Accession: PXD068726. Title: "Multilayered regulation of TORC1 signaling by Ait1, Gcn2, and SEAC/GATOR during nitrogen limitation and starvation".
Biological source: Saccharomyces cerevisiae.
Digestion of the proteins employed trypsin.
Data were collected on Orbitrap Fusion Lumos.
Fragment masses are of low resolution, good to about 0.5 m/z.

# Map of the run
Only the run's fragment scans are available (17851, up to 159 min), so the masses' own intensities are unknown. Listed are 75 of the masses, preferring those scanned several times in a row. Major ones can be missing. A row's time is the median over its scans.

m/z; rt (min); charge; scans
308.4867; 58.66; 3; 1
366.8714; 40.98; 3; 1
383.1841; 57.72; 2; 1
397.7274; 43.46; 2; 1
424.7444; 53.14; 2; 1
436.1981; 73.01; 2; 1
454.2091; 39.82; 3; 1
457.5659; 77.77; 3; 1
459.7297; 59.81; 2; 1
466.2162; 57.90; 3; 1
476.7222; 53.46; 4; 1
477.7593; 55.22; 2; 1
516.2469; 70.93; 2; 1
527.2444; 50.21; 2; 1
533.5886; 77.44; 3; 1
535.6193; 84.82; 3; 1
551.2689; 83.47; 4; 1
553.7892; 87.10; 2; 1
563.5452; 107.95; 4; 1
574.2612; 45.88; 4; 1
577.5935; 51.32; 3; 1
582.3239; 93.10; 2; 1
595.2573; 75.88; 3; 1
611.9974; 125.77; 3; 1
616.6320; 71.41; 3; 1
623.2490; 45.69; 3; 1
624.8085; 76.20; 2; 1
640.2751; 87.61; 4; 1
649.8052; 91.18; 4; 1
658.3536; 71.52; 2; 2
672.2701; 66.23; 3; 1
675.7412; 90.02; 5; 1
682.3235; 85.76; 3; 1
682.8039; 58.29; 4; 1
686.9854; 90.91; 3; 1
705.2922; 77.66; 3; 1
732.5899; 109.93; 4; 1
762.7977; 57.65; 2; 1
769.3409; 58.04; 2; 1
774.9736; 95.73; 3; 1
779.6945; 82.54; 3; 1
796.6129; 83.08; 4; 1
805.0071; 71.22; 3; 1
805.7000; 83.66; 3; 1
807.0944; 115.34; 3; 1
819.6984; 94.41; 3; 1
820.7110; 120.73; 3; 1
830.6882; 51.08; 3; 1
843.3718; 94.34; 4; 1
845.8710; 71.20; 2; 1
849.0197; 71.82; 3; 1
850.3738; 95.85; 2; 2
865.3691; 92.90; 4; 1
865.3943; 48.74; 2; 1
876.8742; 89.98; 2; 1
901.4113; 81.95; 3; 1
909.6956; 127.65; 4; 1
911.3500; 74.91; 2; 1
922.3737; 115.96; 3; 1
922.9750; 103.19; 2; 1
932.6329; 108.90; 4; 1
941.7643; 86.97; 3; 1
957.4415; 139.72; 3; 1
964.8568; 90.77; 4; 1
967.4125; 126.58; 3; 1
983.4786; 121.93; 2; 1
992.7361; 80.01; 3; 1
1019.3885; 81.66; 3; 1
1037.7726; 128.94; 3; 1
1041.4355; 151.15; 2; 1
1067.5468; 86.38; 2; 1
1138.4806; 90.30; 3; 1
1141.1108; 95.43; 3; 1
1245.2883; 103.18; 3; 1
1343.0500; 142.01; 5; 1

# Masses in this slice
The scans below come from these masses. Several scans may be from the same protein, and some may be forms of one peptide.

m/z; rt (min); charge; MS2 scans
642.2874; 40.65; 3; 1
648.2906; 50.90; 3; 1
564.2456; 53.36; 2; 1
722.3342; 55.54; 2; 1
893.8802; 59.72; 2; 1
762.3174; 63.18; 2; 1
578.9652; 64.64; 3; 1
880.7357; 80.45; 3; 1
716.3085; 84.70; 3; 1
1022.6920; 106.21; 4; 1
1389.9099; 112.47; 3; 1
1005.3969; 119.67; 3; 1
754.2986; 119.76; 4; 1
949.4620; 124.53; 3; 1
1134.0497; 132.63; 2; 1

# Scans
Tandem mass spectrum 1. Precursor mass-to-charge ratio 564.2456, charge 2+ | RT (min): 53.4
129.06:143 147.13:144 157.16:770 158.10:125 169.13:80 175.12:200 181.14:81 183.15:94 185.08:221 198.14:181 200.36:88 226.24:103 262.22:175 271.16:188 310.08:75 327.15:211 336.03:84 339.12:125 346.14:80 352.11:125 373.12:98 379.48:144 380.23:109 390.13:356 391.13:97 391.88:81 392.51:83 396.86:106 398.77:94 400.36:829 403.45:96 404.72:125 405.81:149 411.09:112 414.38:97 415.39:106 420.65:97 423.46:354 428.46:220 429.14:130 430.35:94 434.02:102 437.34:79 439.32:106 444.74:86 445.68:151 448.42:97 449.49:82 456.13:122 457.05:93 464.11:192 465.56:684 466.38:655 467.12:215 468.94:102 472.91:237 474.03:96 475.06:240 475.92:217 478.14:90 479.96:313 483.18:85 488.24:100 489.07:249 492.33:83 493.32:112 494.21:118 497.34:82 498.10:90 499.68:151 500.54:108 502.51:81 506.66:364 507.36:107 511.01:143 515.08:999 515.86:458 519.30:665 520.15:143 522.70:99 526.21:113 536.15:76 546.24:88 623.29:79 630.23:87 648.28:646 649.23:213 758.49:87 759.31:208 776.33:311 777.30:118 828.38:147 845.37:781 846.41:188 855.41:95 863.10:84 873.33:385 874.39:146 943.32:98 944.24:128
Interpretation: ALS[Phospho]QEEQSR (near certain, 99%)
Protein: Bromodomain-containing factor 1 (BDF1, P35817)
Annotation:
* 157.16 = a2 or y1-H2O
* 175.12 = y1
* 185.08 = b2
* 262.22 = y2
* 352.11 = b3
* 373.12 = y3-NH3
* 390.13 = y3
* 391.13 = y3 iso1
* 423.46 = y7-H3PO4²⁺
* 479.96 = y8-H3PO4²⁺ or b4
* 515.08 = parent-H3PO4²⁺
* 519.30 = y4
* 520.15 = y4 iso1
* 630.23 = y5-H2O
* 648.28 = y5
* 649.23 = y5 iso1
* 759.31 = y6-NH3
* 776.33 = y6
* 777.30 = y6 iso1
* 845.37 = y7-H3PO4
* 846.41 = y7-H3PO4 iso1
* 855.41 = b8-H3PO4
* 943.32 = y7

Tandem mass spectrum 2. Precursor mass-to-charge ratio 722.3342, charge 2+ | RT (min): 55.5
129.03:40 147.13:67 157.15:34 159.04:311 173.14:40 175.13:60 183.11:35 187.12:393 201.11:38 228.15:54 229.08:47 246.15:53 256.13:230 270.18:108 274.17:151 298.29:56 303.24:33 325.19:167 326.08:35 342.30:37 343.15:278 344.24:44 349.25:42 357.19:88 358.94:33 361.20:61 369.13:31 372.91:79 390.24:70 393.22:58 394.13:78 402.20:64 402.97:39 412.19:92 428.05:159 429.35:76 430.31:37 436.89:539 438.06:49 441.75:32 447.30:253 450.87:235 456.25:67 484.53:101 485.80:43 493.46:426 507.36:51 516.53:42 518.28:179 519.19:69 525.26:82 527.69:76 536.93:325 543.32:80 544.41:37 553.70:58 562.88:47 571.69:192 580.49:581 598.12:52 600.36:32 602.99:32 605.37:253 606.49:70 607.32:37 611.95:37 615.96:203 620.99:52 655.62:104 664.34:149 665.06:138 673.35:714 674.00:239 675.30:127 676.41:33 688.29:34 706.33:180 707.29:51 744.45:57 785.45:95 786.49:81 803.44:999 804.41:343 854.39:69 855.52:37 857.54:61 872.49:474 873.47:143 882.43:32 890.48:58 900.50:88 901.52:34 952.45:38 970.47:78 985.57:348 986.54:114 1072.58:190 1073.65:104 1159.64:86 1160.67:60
Interpretation: DASSLS[Phospho]PTSAGSRK (near certain, 99%)
Protein: Bromodomain-containing factor 1 (BDF1, P35817)
Annotation:
* 147.13 = y1
* 159.04 = a2
* 187.12 = b2
* 246.15 = a3
* 256.13 = b3-H2O
* 274.17 = b3
* 303.24 = y2
* 343.15 = b4-H2O
* 361.20 = b4
* 390.24 = y3
* 429.35 = y4-H2O
* 436.89 = y9-H3PO4²⁺
* 447.30 = y4
* 456.25 = b5-H2O
* 485.80 = y9²⁺
* 493.46 = y10-H3PO4²⁺
* 518.28 = y5
* 519.19 = y5 iso1
* 536.93 = y11-H3PO4²⁺
* 543.32 = b6-H3PO4
* 544.41 = b6-H3PO4 iso1
* 580.49 = y12-H3PO4²⁺
* 600.36 = b13-H3PO4²⁺
* 605.37 = y6
* 606.49 = y6 iso1
* 615.96 = y13-H3PO4²⁺
* 665.06 = y13²⁺
* 673.35 = parent-H3PO4²⁺
* 706.33 = y7
* 707.29 = y7 iso1
* 785.45 = y8-H2O
* 803.44 = y8
* 804.41 = y8 iso1
* 872.49 = y9-H3PO4
* 873.47 = y9-H3PO4 iso1
* 952.45 = y9-H2O
* 970.47 = y9
* 985.57 = y10-H3PO4
* 986.54 = y10-H3PO4 iso1
* 1072.58 = y11-H3PO4
* 1073.65 = y11-H3PO4 iso1
* 1159.64 = y12-H3PO4
* 1160.67 = y12-H3PO4 iso1

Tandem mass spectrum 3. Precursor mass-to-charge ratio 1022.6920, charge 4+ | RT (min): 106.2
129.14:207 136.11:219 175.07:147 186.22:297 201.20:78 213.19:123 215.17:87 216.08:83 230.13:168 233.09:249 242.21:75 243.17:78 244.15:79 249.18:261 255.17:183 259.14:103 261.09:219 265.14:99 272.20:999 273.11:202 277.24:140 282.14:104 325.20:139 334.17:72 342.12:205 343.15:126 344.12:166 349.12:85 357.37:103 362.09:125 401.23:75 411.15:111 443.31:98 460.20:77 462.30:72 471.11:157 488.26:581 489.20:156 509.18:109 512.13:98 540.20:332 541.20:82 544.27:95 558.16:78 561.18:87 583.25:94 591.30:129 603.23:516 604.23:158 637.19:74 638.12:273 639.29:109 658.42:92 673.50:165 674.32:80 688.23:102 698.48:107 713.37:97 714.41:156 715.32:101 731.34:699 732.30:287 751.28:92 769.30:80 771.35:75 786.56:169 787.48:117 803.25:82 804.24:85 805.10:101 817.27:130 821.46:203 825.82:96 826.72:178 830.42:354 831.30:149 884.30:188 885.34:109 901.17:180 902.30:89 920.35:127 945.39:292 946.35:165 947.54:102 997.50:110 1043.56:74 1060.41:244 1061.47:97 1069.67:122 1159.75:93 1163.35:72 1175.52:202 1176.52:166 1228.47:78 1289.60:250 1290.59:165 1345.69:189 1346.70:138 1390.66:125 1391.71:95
Interpretation: IYGKPVQEEDADIDNLPS[Phospho]DEEPYTNDDDVQDSEPR (very likely, 85%); IYGKPVQEEDADIDNLPSDEEPY[Phospho]TNDDDVQDSEPR (long shot, 5%); IYGKPVQEEDADIDNLPSDEEPYT[Phospho]NDDDVQDSEPR (long shot, 5%)
Protein: Ribosome biogenesis protein BMS1 (BMS1, Q08965)
Annotation, assuming the first:
* 136.11 = Imm-Y
* 175.07 = y1
* 201.20 = y3²⁺
* 249.18 = a2
* 255.17 = y2-NH3
* 259.14 = b2-H2O
* 272.20 = y2
* 277.24 = b2
* 334.17 = b3
* 401.23 = y3
* 462.30 = b4
* 488.26 = y4
* 489.20 = y4 iso1
* 603.23 = y5
* 604.23 = y5 iso1
* 658.42 = b6
* 673.50 = b12²⁺
* 713.37 = y6-H2O
* 731.34 = y6
* 732.30 = y6 iso1
* 786.56 = b7
* 825.82 = y14²⁺
* 830.42 = y7
* 831.30 = y7 iso1
* 901.17 = b16²⁺
* 945.39 = y8
* 946.35 = y8 iso1
* 1043.56 = y9-NH3
* 1060.41 = y9
* 1061.47 = y9 iso1
* 1175.52 = y10
* 1176.52 = y10 iso1
* 1289.60 = y11
* 1290.59 = y11 iso1
* 1345.69 = b12
* 1346.70 = b12 iso1
* 1390.66 = y12
* 1391.71 = y12 iso1

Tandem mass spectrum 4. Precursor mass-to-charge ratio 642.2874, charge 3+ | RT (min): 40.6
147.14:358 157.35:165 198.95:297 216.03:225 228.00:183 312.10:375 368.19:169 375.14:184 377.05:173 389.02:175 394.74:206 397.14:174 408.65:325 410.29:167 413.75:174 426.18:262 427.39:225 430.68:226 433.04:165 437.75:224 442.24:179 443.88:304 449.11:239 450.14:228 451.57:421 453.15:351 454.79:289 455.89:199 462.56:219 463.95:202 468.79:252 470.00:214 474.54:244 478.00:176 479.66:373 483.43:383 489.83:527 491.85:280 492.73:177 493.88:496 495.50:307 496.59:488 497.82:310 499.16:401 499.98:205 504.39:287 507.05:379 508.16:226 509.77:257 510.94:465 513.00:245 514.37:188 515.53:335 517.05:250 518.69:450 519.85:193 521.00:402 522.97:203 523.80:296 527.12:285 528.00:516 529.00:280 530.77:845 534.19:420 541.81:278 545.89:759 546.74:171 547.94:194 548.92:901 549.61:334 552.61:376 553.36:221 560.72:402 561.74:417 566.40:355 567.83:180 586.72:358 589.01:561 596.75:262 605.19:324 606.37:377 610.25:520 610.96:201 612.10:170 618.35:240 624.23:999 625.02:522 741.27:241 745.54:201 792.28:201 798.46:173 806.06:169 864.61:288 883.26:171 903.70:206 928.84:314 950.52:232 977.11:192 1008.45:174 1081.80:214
Interpretation: no confident match

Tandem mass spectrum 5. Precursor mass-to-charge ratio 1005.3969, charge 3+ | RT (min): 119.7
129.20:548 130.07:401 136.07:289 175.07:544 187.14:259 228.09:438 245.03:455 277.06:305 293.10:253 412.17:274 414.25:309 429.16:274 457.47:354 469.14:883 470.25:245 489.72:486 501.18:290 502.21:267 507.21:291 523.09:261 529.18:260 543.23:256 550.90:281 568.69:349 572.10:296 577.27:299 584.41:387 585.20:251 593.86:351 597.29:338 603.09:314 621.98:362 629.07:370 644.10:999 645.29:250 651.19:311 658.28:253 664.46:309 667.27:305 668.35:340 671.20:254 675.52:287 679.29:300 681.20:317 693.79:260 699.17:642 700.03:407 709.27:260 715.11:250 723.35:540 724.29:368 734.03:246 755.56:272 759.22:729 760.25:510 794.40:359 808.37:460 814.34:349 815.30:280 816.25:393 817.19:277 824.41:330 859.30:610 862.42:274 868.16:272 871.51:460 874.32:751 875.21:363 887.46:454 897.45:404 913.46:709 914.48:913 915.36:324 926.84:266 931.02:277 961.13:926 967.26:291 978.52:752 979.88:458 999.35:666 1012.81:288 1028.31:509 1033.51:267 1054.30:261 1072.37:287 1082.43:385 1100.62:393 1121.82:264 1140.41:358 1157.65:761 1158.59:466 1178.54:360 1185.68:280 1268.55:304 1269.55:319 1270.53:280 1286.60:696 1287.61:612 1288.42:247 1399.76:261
Interpretation: WRGEDDDSKDES[Phospho]DIEEDVDDDFFR (toss-up, 55%); WRGEDDDS[Phospho]KDESDIEEDVDDDFFR (toss-up, 40%)
Protein: Ribosome biogenesis protein BMS1 (BMS1, Q08965)
Annotation, assuming the first:
* 175.07 = y1
* 469.14 = y3
* 470.25 = y3 iso1
* 501.18 = a4 or b12³⁺
* 529.18 = b4
* 584.41 = y4
* 644.10 = b5
* 645.29 = b5 iso1
* 667.27 = b11²⁺
* 699.17 = y5
* 759.22 = b6 or b13-H3PO4²⁺
* 808.37 = b13²⁺
* 814.34 = y6
* 874.32 = b7
* 875.21 = b7 iso1
* 913.46 = y7
* 961.13 = b8
* 999.35 = parent-H2O³⁺
* 1028.31 = y8
* 1072.37 = b9-NH3
* 1185.68 = y19²⁺
* 1286.60 = y10
* 1287.61 = y10 iso1
* 1399.76 = y11

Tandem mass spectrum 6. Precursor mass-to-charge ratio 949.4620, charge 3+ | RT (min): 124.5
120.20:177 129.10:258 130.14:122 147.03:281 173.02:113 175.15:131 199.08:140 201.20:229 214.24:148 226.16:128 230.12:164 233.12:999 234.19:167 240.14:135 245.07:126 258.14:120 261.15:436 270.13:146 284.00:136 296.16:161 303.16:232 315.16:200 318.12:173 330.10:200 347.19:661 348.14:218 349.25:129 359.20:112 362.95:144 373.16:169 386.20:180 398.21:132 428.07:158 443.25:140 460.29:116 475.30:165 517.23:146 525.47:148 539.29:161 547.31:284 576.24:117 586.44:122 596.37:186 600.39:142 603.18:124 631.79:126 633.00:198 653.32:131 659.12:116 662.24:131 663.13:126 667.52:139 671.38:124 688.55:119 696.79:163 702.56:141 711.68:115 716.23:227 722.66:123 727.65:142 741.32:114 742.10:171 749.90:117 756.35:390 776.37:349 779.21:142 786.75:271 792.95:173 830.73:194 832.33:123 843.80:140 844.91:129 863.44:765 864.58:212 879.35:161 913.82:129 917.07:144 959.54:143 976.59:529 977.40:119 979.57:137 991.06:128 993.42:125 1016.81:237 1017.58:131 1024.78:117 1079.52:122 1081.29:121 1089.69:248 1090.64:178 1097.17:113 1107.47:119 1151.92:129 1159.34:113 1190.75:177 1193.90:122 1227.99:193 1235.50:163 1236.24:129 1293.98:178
Interpretation: FLSLENRSS[Phospho]PDENSTLLSNDSISLK (toss-up, 55%); FLSLENRSSPDENS[Phospho]TLLSNDSISLK (long shot, 20%); FLSLENRS[Phospho]SPDENSTLLSNDSISLK (long shot, 15%)
Protein: ATP-dependent 6-phosphofructokinase subunit beta (PFK2, P16862)
Annotation, assuming the first:
* 129.10 = y1-H2O
* 147.03 = y1
* 233.12 = a2
* 261.15 = b2
* 330.10 = b3-H2O or y3-NH3
* 347.19 = y3
* 443.25 = b4-H2O or y4-NH3
* 460.29 = y4
* 547.31 = y5
* 662.24 = y6
* 776.37 = y7
* 863.44 = y8
* 864.58 = y8 iso1
* 879.35 = b15²⁺
* 917.07 = parent-H3PO4³⁺
* 976.59 = y9
* 977.40 = y9 iso1
* 1089.69 = y10
* 1090.64 = y10 iso1
* 1190.75 = y11
* 1193.90 = b21²⁺ or y21²⁺
* 1293.98 = b23²⁺ or y23²⁺

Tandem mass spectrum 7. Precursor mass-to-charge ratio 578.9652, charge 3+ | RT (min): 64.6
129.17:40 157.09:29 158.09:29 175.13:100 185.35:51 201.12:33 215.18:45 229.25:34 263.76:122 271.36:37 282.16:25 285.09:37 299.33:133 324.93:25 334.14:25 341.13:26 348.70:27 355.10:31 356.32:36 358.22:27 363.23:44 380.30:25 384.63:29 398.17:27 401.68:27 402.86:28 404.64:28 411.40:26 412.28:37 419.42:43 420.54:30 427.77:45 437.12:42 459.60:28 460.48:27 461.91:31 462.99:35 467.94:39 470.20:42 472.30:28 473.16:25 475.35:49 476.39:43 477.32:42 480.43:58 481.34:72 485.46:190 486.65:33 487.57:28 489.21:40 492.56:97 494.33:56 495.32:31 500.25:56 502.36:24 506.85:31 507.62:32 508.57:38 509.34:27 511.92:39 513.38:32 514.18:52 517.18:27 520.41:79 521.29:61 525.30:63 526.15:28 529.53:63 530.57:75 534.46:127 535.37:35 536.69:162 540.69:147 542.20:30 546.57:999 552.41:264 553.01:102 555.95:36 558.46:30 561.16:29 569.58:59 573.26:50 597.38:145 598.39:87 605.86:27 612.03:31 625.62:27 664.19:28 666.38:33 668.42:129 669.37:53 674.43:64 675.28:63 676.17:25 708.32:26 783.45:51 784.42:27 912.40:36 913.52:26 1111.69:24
Interpretation: GRRSS[Phospho]AQEDAPIVIR (likely, 70%); GRRS[Phospho]SAQEDAPIVIR (long shot, 30%)
Protein: Bromodomain-containing factor 1 (BDF1, P35817)
Annotation, assuming the first:
* 175.13 = y1
* 263.76 = b5-H3PO4²⁺
* 299.33 = b6-H3PO4²⁺ or y5²⁺
* 363.23 = b7-H3PO4²⁺
* 427.77 = b8-H3PO4²⁺
* 485.46 = b9-H3PO4²⁺
* 500.25 = y4
* 534.46 = b9²⁺
* 546.57 = parent-H3PO4³⁺
* 597.38 = y5
* 668.42 = y6
* 669.37 = y6 iso1
* 783.45 = y7
* 784.42 = y7 iso1
* 912.40 = y8
* 913.52 = y8 iso1
* 1111.69 = y10

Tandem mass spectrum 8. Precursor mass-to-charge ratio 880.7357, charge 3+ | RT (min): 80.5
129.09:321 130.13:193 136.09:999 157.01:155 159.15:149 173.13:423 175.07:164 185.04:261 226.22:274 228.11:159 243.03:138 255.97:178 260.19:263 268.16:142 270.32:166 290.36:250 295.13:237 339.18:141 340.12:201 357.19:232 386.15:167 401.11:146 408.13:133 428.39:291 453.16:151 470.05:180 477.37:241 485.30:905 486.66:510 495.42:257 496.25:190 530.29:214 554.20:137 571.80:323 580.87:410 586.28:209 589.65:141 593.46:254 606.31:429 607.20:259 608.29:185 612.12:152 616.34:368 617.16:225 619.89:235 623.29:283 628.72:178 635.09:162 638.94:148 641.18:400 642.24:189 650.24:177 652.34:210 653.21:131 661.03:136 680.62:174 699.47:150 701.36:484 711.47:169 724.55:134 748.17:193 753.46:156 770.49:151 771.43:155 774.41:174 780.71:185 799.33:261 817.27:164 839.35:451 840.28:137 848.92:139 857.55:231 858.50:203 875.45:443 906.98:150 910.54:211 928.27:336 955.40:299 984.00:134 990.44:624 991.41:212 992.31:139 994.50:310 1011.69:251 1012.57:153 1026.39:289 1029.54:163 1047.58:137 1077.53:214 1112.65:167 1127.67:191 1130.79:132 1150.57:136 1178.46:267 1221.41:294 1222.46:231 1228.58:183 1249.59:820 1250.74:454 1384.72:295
Interpretation: RSIAGTDSSDSTAYTTASESS[Phospho]PQLK (near certain, 98%)
Protein: Oxidation resistance protein 1 (OXR1, Q08952)
Annotation:
* 129.09 = a1 or y1-H2O
* 136.09 = Imm-Y
* 260.19 = y2
* 339.18 = b3-H2O
* 357.19 = b3
* 485.30 = y4 or b5
* 580.87 = b12-H2O²⁺
* 586.28 = b6
* 616.34 = b13-H2O²⁺
* 652.34 = y5
* 701.36 = b7
* 875.45 = b9
* 955.40 = y8
* 990.44 = b10
* 991.41 = b10 iso1
* 1026.39 = y9
* 1077.53 = b11
* 1178.46 = b12
* 1228.58 = y11
* 1249.59 = b13
* 1250.74 = b13 iso1

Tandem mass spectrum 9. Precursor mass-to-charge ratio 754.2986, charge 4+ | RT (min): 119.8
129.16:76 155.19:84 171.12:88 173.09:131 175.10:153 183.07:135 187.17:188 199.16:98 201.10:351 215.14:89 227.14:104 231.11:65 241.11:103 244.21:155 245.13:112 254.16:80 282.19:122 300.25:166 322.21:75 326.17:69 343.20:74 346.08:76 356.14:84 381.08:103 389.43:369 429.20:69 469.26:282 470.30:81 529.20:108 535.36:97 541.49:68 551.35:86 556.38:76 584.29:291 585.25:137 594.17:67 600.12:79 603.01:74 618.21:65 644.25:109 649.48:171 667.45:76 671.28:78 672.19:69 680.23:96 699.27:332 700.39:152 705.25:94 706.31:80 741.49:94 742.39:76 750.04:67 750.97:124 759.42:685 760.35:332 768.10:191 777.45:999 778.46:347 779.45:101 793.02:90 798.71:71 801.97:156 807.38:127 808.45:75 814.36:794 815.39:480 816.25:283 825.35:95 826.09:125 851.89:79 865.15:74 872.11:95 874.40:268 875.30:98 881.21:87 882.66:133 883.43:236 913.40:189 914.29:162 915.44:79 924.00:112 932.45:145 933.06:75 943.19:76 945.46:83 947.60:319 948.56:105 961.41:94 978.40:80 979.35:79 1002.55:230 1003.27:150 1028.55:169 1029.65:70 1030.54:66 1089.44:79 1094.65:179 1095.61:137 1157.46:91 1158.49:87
Interpretation: WRGEDDDSKDES[Phospho]DIEEDVDDDFFR (very likely, 95%)
Protein: Ribosome biogenesis protein BMS1 (BMS1, Q08965)
Annotation:
* 175.10 = y1
* 201.10 = b3²⁺
* 322.21 = y2
* 326.17 = b2-NH3
* 343.20 = b2
* 469.26 = y3
* 470.30 = y3 iso1
* 529.20 = b4
* 584.29 = y4
* 585.25 = y4 iso1
* 603.01 = b10²⁺
* 644.25 = b5
* 667.45 = b11²⁺
* 699.27 = y5
* 700.39 = y5 iso1
* 750.97 = b12²⁺
* 759.42 = b6 or b13-H3PO4²⁺
* 814.36 = y6
* 815.39 = y6 iso1
* 874.40 = b7
* 875.30 = b7 iso1
* 913.40 = y7
* 947.60 = b23³⁺
* 961.41 = b8
* 978.40 = y16-H3PO4²⁺
* 1002.55 = b17-H3PO4²⁺
* 1028.55 = y8
* 1029.65 = y8 iso1
* 1089.44 = b9
* 1157.46 = y9

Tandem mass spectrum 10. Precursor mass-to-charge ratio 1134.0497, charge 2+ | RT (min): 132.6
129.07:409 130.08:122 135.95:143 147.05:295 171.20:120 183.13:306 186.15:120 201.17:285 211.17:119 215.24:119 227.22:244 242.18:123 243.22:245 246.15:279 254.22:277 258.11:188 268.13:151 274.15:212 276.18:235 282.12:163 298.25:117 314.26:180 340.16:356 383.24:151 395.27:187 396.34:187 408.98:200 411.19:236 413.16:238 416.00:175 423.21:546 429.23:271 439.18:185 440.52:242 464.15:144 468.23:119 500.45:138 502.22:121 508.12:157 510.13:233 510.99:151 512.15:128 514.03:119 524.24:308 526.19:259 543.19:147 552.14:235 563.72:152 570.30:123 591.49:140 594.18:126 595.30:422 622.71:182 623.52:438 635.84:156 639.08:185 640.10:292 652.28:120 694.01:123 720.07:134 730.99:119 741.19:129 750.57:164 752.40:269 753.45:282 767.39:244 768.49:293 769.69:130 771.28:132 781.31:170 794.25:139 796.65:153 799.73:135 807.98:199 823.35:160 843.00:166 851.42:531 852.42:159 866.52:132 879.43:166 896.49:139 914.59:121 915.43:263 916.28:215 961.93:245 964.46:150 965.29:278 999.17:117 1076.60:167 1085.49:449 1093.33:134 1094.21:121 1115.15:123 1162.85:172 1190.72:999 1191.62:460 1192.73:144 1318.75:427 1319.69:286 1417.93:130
Interpretation: DLDS[Phospho]PIEVKPEIGELEFEK (near certain, 98%)
Protein: Inhibitory regulator protein BUD2/CLA2 (BUD2, P33314)
Annotation:
* 129.07 = y1-H2O
* 147.05 = y1
* 201.17 = a2
* 211.17 = b2-H2O
* 258.11 = y2-H2O
* 276.18 = y2
* 413.16 = b4-H3PO4
* 423.21 = y3
* 510.13 = b5-H3PO4
* 552.14 = y4
* 623.52 = b6-H3PO4
* 752.40 = b7-H3PO4
* 794.25 = y6
* 851.42 = y7 or b8-H3PO4
* 964.46 = y8
* 1085.49 = parent-H3PO4²⁺
* 1190.72 = y10
* 1191.62 = y10 iso1
* 1318.75 = y11
* 1319.69 = y11 iso1
* 1417.93 = y12

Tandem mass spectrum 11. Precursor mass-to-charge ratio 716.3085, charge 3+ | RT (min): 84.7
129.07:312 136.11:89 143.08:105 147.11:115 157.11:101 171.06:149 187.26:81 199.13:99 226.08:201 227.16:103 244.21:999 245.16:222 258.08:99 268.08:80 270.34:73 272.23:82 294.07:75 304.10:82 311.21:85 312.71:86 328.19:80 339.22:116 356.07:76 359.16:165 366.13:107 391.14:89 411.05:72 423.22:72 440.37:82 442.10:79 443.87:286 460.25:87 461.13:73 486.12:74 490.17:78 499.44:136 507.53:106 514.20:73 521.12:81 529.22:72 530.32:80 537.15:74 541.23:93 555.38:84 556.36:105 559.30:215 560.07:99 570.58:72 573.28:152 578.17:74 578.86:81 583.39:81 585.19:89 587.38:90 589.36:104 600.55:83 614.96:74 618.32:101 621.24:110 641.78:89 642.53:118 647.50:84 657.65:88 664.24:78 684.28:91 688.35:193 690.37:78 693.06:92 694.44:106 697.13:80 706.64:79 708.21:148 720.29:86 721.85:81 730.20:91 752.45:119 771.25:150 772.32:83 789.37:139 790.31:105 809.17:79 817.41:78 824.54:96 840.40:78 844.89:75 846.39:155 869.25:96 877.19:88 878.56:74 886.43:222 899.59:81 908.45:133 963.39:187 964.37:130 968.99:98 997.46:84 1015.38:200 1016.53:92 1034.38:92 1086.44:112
Interpretation: KDDSIT[Phospho]EDEASSTDLTDPK (likely, 65%); KDDS[Phospho]ITEDEASSTDLTDPK (long shot, 30%)
Protein: Stress response protein NST1 (NST1, P53935)
Annotation, assuming the first:
* 129.07 = y1-H2O
* 147.11 = y1
* 226.08 = b2-H2O or y2-H2O
* 244.21 = y2 or b2
* 359.16 = y3 or b3
* 443.87 = b8-H3PO4²⁺
* 460.25 = y4
* 541.23 = b5-H2O
* 559.30 = b5
* 573.28 = y5
* 587.38 = b11-H3PO4²⁺
* 688.35 = y6
* 730.20 = b13²⁺
* 789.37 = y7
* 869.25 = b7
* 963.39 = y9
* 964.37 = y9 iso1
* 1015.38 = b9-H3PO4
* 1016.53 = b9-H3PO4 iso1
* 1086.44 = b10-H3PO4

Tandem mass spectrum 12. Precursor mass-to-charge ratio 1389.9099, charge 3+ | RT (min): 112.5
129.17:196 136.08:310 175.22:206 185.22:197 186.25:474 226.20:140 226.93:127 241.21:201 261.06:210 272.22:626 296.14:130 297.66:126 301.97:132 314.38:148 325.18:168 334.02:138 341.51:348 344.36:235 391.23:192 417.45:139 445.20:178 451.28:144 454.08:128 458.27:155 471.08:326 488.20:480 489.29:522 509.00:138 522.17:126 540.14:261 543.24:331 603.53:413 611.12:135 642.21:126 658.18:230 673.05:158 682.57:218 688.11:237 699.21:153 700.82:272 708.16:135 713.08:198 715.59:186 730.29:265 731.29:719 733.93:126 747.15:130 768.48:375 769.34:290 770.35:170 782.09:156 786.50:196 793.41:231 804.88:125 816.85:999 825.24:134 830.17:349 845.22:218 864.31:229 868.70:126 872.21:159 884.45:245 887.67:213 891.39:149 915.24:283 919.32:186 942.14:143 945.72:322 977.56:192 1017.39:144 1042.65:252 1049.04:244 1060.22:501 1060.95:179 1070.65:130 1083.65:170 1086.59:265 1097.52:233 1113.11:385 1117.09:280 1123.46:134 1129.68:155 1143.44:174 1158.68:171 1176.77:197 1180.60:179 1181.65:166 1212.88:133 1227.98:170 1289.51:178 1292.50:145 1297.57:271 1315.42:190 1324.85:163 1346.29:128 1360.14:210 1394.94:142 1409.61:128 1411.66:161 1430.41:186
Interpretation: IYGKPVQEEDADIDNLPS[Phospho]DEEPYT[Phospho]NDDDVQDSEPR (toss-up, 40%); IYGKPVQEEDADIDNLPS[Phospho]DEEPY[Phospho]TNDDDVQDSEPR (long shot, 35%); IYGKPVQEEDADIDNLPSDEEPY[Phospho]T[Phospho]NDDDVQDSEPR (long shot, 20%)
Protein: Ribosome biogenesis protein BMS1 (BMS1, Q08965)
Annotation, assuming the first:
* 136.08 = Imm-Y
* 175.22 = y1
* 272.22 = y2
* 334.02 = b3
* 445.20 = b4-NH3
* 458.27 = b8²⁺
* 488.20 = y4
* 603.53 = y5
* 731.29 = y6
* 768.48 = y13-H3PO4²⁺ or b7-H2O
* 786.50 = b7
* 816.85 = y14-H3PO4²⁺
* 830.17 = y7
* 945.72 = y8 or y16-H3PO4²⁺
* 1060.22 = y9
* 1289.51 = y11

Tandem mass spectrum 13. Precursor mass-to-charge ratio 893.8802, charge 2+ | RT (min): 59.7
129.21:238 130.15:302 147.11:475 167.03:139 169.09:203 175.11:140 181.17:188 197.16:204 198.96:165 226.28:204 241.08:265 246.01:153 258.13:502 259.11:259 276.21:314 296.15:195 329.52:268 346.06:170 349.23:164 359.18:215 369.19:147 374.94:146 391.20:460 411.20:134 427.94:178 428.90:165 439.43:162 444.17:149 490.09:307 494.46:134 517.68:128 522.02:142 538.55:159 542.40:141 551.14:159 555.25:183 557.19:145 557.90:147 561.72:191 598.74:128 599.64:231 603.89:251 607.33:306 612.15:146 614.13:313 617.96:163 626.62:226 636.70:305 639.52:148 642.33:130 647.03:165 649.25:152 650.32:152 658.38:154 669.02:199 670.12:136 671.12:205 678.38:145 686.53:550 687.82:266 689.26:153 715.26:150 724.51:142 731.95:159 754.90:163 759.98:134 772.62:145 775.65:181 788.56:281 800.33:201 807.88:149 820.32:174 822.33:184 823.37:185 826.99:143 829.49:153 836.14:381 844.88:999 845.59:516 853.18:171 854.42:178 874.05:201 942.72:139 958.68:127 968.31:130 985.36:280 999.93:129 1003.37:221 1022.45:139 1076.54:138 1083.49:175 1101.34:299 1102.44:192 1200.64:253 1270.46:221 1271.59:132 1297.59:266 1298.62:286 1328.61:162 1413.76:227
Interpretation: SRDS[Phospho]ESTEEPVVDEK (toss-up, 50%); SRDSES[Phospho]TEEPVVDEK (long shot, 20%); S[Phospho]RDSESTEEPVVDEK (long shot, 10%); SRDSEST[Phospho]EEPVVDEK (long shot, 10%)
Protein: ATP-dependent RNA helicase HAS1 (HAS1, Q03532)
Annotation, assuming the first:
* 129.21 = y1-H2O
* 130.15 = y1-NH3
* 147.11 = y1
* 226.28 = b2-H2O
* 258.13 = y2-H2O
* 276.21 = y2
* 359.18 = b3
* 391.20 = y3
* 490.09 = y4
* 557.19 = b5-H3PO4
* 686.53 = y6
* 844.88 = parent-H3PO4²⁺
* 1003.37 = b9-H3PO4
* 1101.34 = b9
* 1102.44 = b9 iso1
* 1297.59 = b11
* 1298.62 = b12-H3PO4
* 1413.76 = b13-H3PO4

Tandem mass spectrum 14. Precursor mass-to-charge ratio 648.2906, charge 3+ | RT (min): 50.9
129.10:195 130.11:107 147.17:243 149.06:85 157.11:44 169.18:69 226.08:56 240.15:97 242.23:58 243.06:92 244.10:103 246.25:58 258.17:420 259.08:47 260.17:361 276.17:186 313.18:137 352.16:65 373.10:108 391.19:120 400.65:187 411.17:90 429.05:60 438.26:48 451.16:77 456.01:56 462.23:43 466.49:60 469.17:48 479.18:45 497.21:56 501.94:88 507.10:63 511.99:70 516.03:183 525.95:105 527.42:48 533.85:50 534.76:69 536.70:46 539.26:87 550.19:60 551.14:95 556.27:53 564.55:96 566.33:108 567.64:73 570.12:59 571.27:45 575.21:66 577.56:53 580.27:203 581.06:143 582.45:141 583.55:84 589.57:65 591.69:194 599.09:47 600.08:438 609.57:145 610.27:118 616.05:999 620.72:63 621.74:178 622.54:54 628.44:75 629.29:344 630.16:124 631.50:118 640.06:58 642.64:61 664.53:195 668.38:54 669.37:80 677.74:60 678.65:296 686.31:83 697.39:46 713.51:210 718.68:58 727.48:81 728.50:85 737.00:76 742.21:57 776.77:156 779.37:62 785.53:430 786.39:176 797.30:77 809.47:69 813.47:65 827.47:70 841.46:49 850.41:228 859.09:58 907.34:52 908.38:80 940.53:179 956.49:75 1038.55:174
Interpretation: RS[Phospho]RDSESTEEPVVDEK (very likely, 90%); RSRDSES[Phospho]TEEPVVDEK (long shot, 5%)
Protein: ATP-dependent RNA helicase HAS1 (HAS1, Q03532)
Annotation, assuming the first:
* 129.10 = a1 or y1-H2O
* 147.17 = y1
* 226.08 = b2-H3PO4
* 258.17 = y2-H2O
* 276.17 = y2
* 373.10 = y3-H2O
* 391.19 = y3
* 400.65 = b7-H3PO4²⁺
* 451.16 = b8-H3PO4²⁺
* 462.23 = b3-H2O
* 497.21 = b4-H3PO4
* 516.03 = b9-H3PO4²⁺
* 580.27 = b10-H3PO4²⁺
* 600.08 = b15³⁺
* 616.05 = parent-H3PO4³⁺
* 629.29 = b10²⁺
* 631.50 = y11²⁺
* 668.38 = y6-H2O
* 678.65 = b12-H3PO4²⁺
* 686.31 = y6
* 727.48 = b12²⁺
* 776.77 = b13²⁺
* 785.53 = b14-H3PO4²⁺

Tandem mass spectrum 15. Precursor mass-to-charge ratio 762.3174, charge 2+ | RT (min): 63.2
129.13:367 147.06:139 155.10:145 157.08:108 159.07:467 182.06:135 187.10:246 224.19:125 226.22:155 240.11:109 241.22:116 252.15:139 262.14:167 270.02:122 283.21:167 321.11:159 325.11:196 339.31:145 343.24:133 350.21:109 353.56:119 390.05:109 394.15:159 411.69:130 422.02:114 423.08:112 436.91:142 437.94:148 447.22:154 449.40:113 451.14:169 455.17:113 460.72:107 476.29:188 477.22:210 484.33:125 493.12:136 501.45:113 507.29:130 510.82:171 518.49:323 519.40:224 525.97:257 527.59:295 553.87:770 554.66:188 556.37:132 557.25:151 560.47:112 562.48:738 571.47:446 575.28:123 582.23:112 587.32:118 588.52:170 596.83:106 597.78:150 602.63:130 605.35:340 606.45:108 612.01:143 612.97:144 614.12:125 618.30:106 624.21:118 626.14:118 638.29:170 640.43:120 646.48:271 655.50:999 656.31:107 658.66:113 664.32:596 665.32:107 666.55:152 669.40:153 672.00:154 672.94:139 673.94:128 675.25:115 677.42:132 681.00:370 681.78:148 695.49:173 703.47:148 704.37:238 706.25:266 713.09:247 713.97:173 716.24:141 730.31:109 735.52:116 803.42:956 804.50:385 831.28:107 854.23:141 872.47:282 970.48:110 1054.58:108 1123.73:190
Compared with scan 2, this peptide measures about 79.97 Da heavier. Recurring here: scan 2's b2, y1, y4, y5, y6, y7, y8 and y9.
Interpretation: DASS[Phospho]LS[Phospho]PTSAGSRK (likely, 70%); DAS[Phospho]SLS[Phospho]PTSAGSRK (long shot, 25%)
Protein: Bromodomain-containing factor 1 (BDF1, P35817)
Annotation, assuming the first:
* 129.13 = y1-H2O
* 147.06 = y1
* 159.07 = a2
* 187.10 = b2
* 343.24 = b4-H3PO4
* 447.22 = y4
* 518.49 = y5
* 605.35 = y6
* 606.45 = y6 iso1
* 706.25 = y7
* 803.42 = y8
* 804.50 = y8 iso1
* 872.47 = y9-H3PO4
* 970.48 = y9

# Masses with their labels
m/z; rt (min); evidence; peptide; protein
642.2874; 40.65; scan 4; unlabelled; -
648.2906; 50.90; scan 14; RS[Phospho]RDSESTEEPVVDEK (site uncertain); HAS1
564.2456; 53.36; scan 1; ALS[Phospho]QEEQSR; BDF1
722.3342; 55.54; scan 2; DASSLS[Phospho]PTSAGSRK; BDF1
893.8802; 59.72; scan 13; SRDS[Phospho]ESTEEPVVDEK (site uncertain); HAS1
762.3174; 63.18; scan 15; DASS[Phospho]LS[Phospho]PTSAGSRK (site uncertain); BDF1
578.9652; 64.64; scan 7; GRRSS[Phospho]AQEDAPIVIR (site uncertain); BDF1
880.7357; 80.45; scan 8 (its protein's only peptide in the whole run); RSIAGTDSSDSTAYTTASESS[Phospho]PQLK; OXR1 (rests on one peptide)
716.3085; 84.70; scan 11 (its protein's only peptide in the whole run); KDDSIT[Phospho]EDEASSTDLTDPK (site uncertain); NST1 (rests on one peptide)
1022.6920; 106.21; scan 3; IYGKPVQEEDADIDNLPS[Phospho]DEEPYTNDDDVQDSEPR (site uncertain); BMS1
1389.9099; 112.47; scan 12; IYGKPVQEEDADIDNLPS[Phospho]DEEPYT[Phospho]NDDDVQDSEPR (site uncertain); BMS1
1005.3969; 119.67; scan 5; WRGEDDDSKDES[Phospho]DIEEDVDDDFFR (site uncertain); BMS1
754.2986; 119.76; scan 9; WRGEDDDSKDES[Phospho]DIEEDVDDDFFR; BMS1
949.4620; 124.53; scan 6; FLSLENRSS[Phospho]PDENSTLLSNDSISLK (site uncertain); PFK2
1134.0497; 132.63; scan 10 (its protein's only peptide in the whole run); DLDS[Phospho]PIEVKPEIGELEFEK; BUD2 (rests on one peptide)

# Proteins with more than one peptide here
- Scans 1, 2, 7 and 15: 3 peptides of Bromodomain-containing factor 1 (BDF1, P35817). These scans cover residues 266-280, 610-623 and 628-636 of its 686 residues.
- Scans 3, 5, 9 and 12: 2 peptides of Ribosome biogenesis protein BMS1 (BMS1, Q08965). These scans cover residues 461-495 and 567-590 of its 1183 residues.
- Scans 13 and 14: 2 peptides of ATP-dependent RNA helicase HAS1 (HAS1, Q03532). These scans cover residues 8-23 of its 505 residues.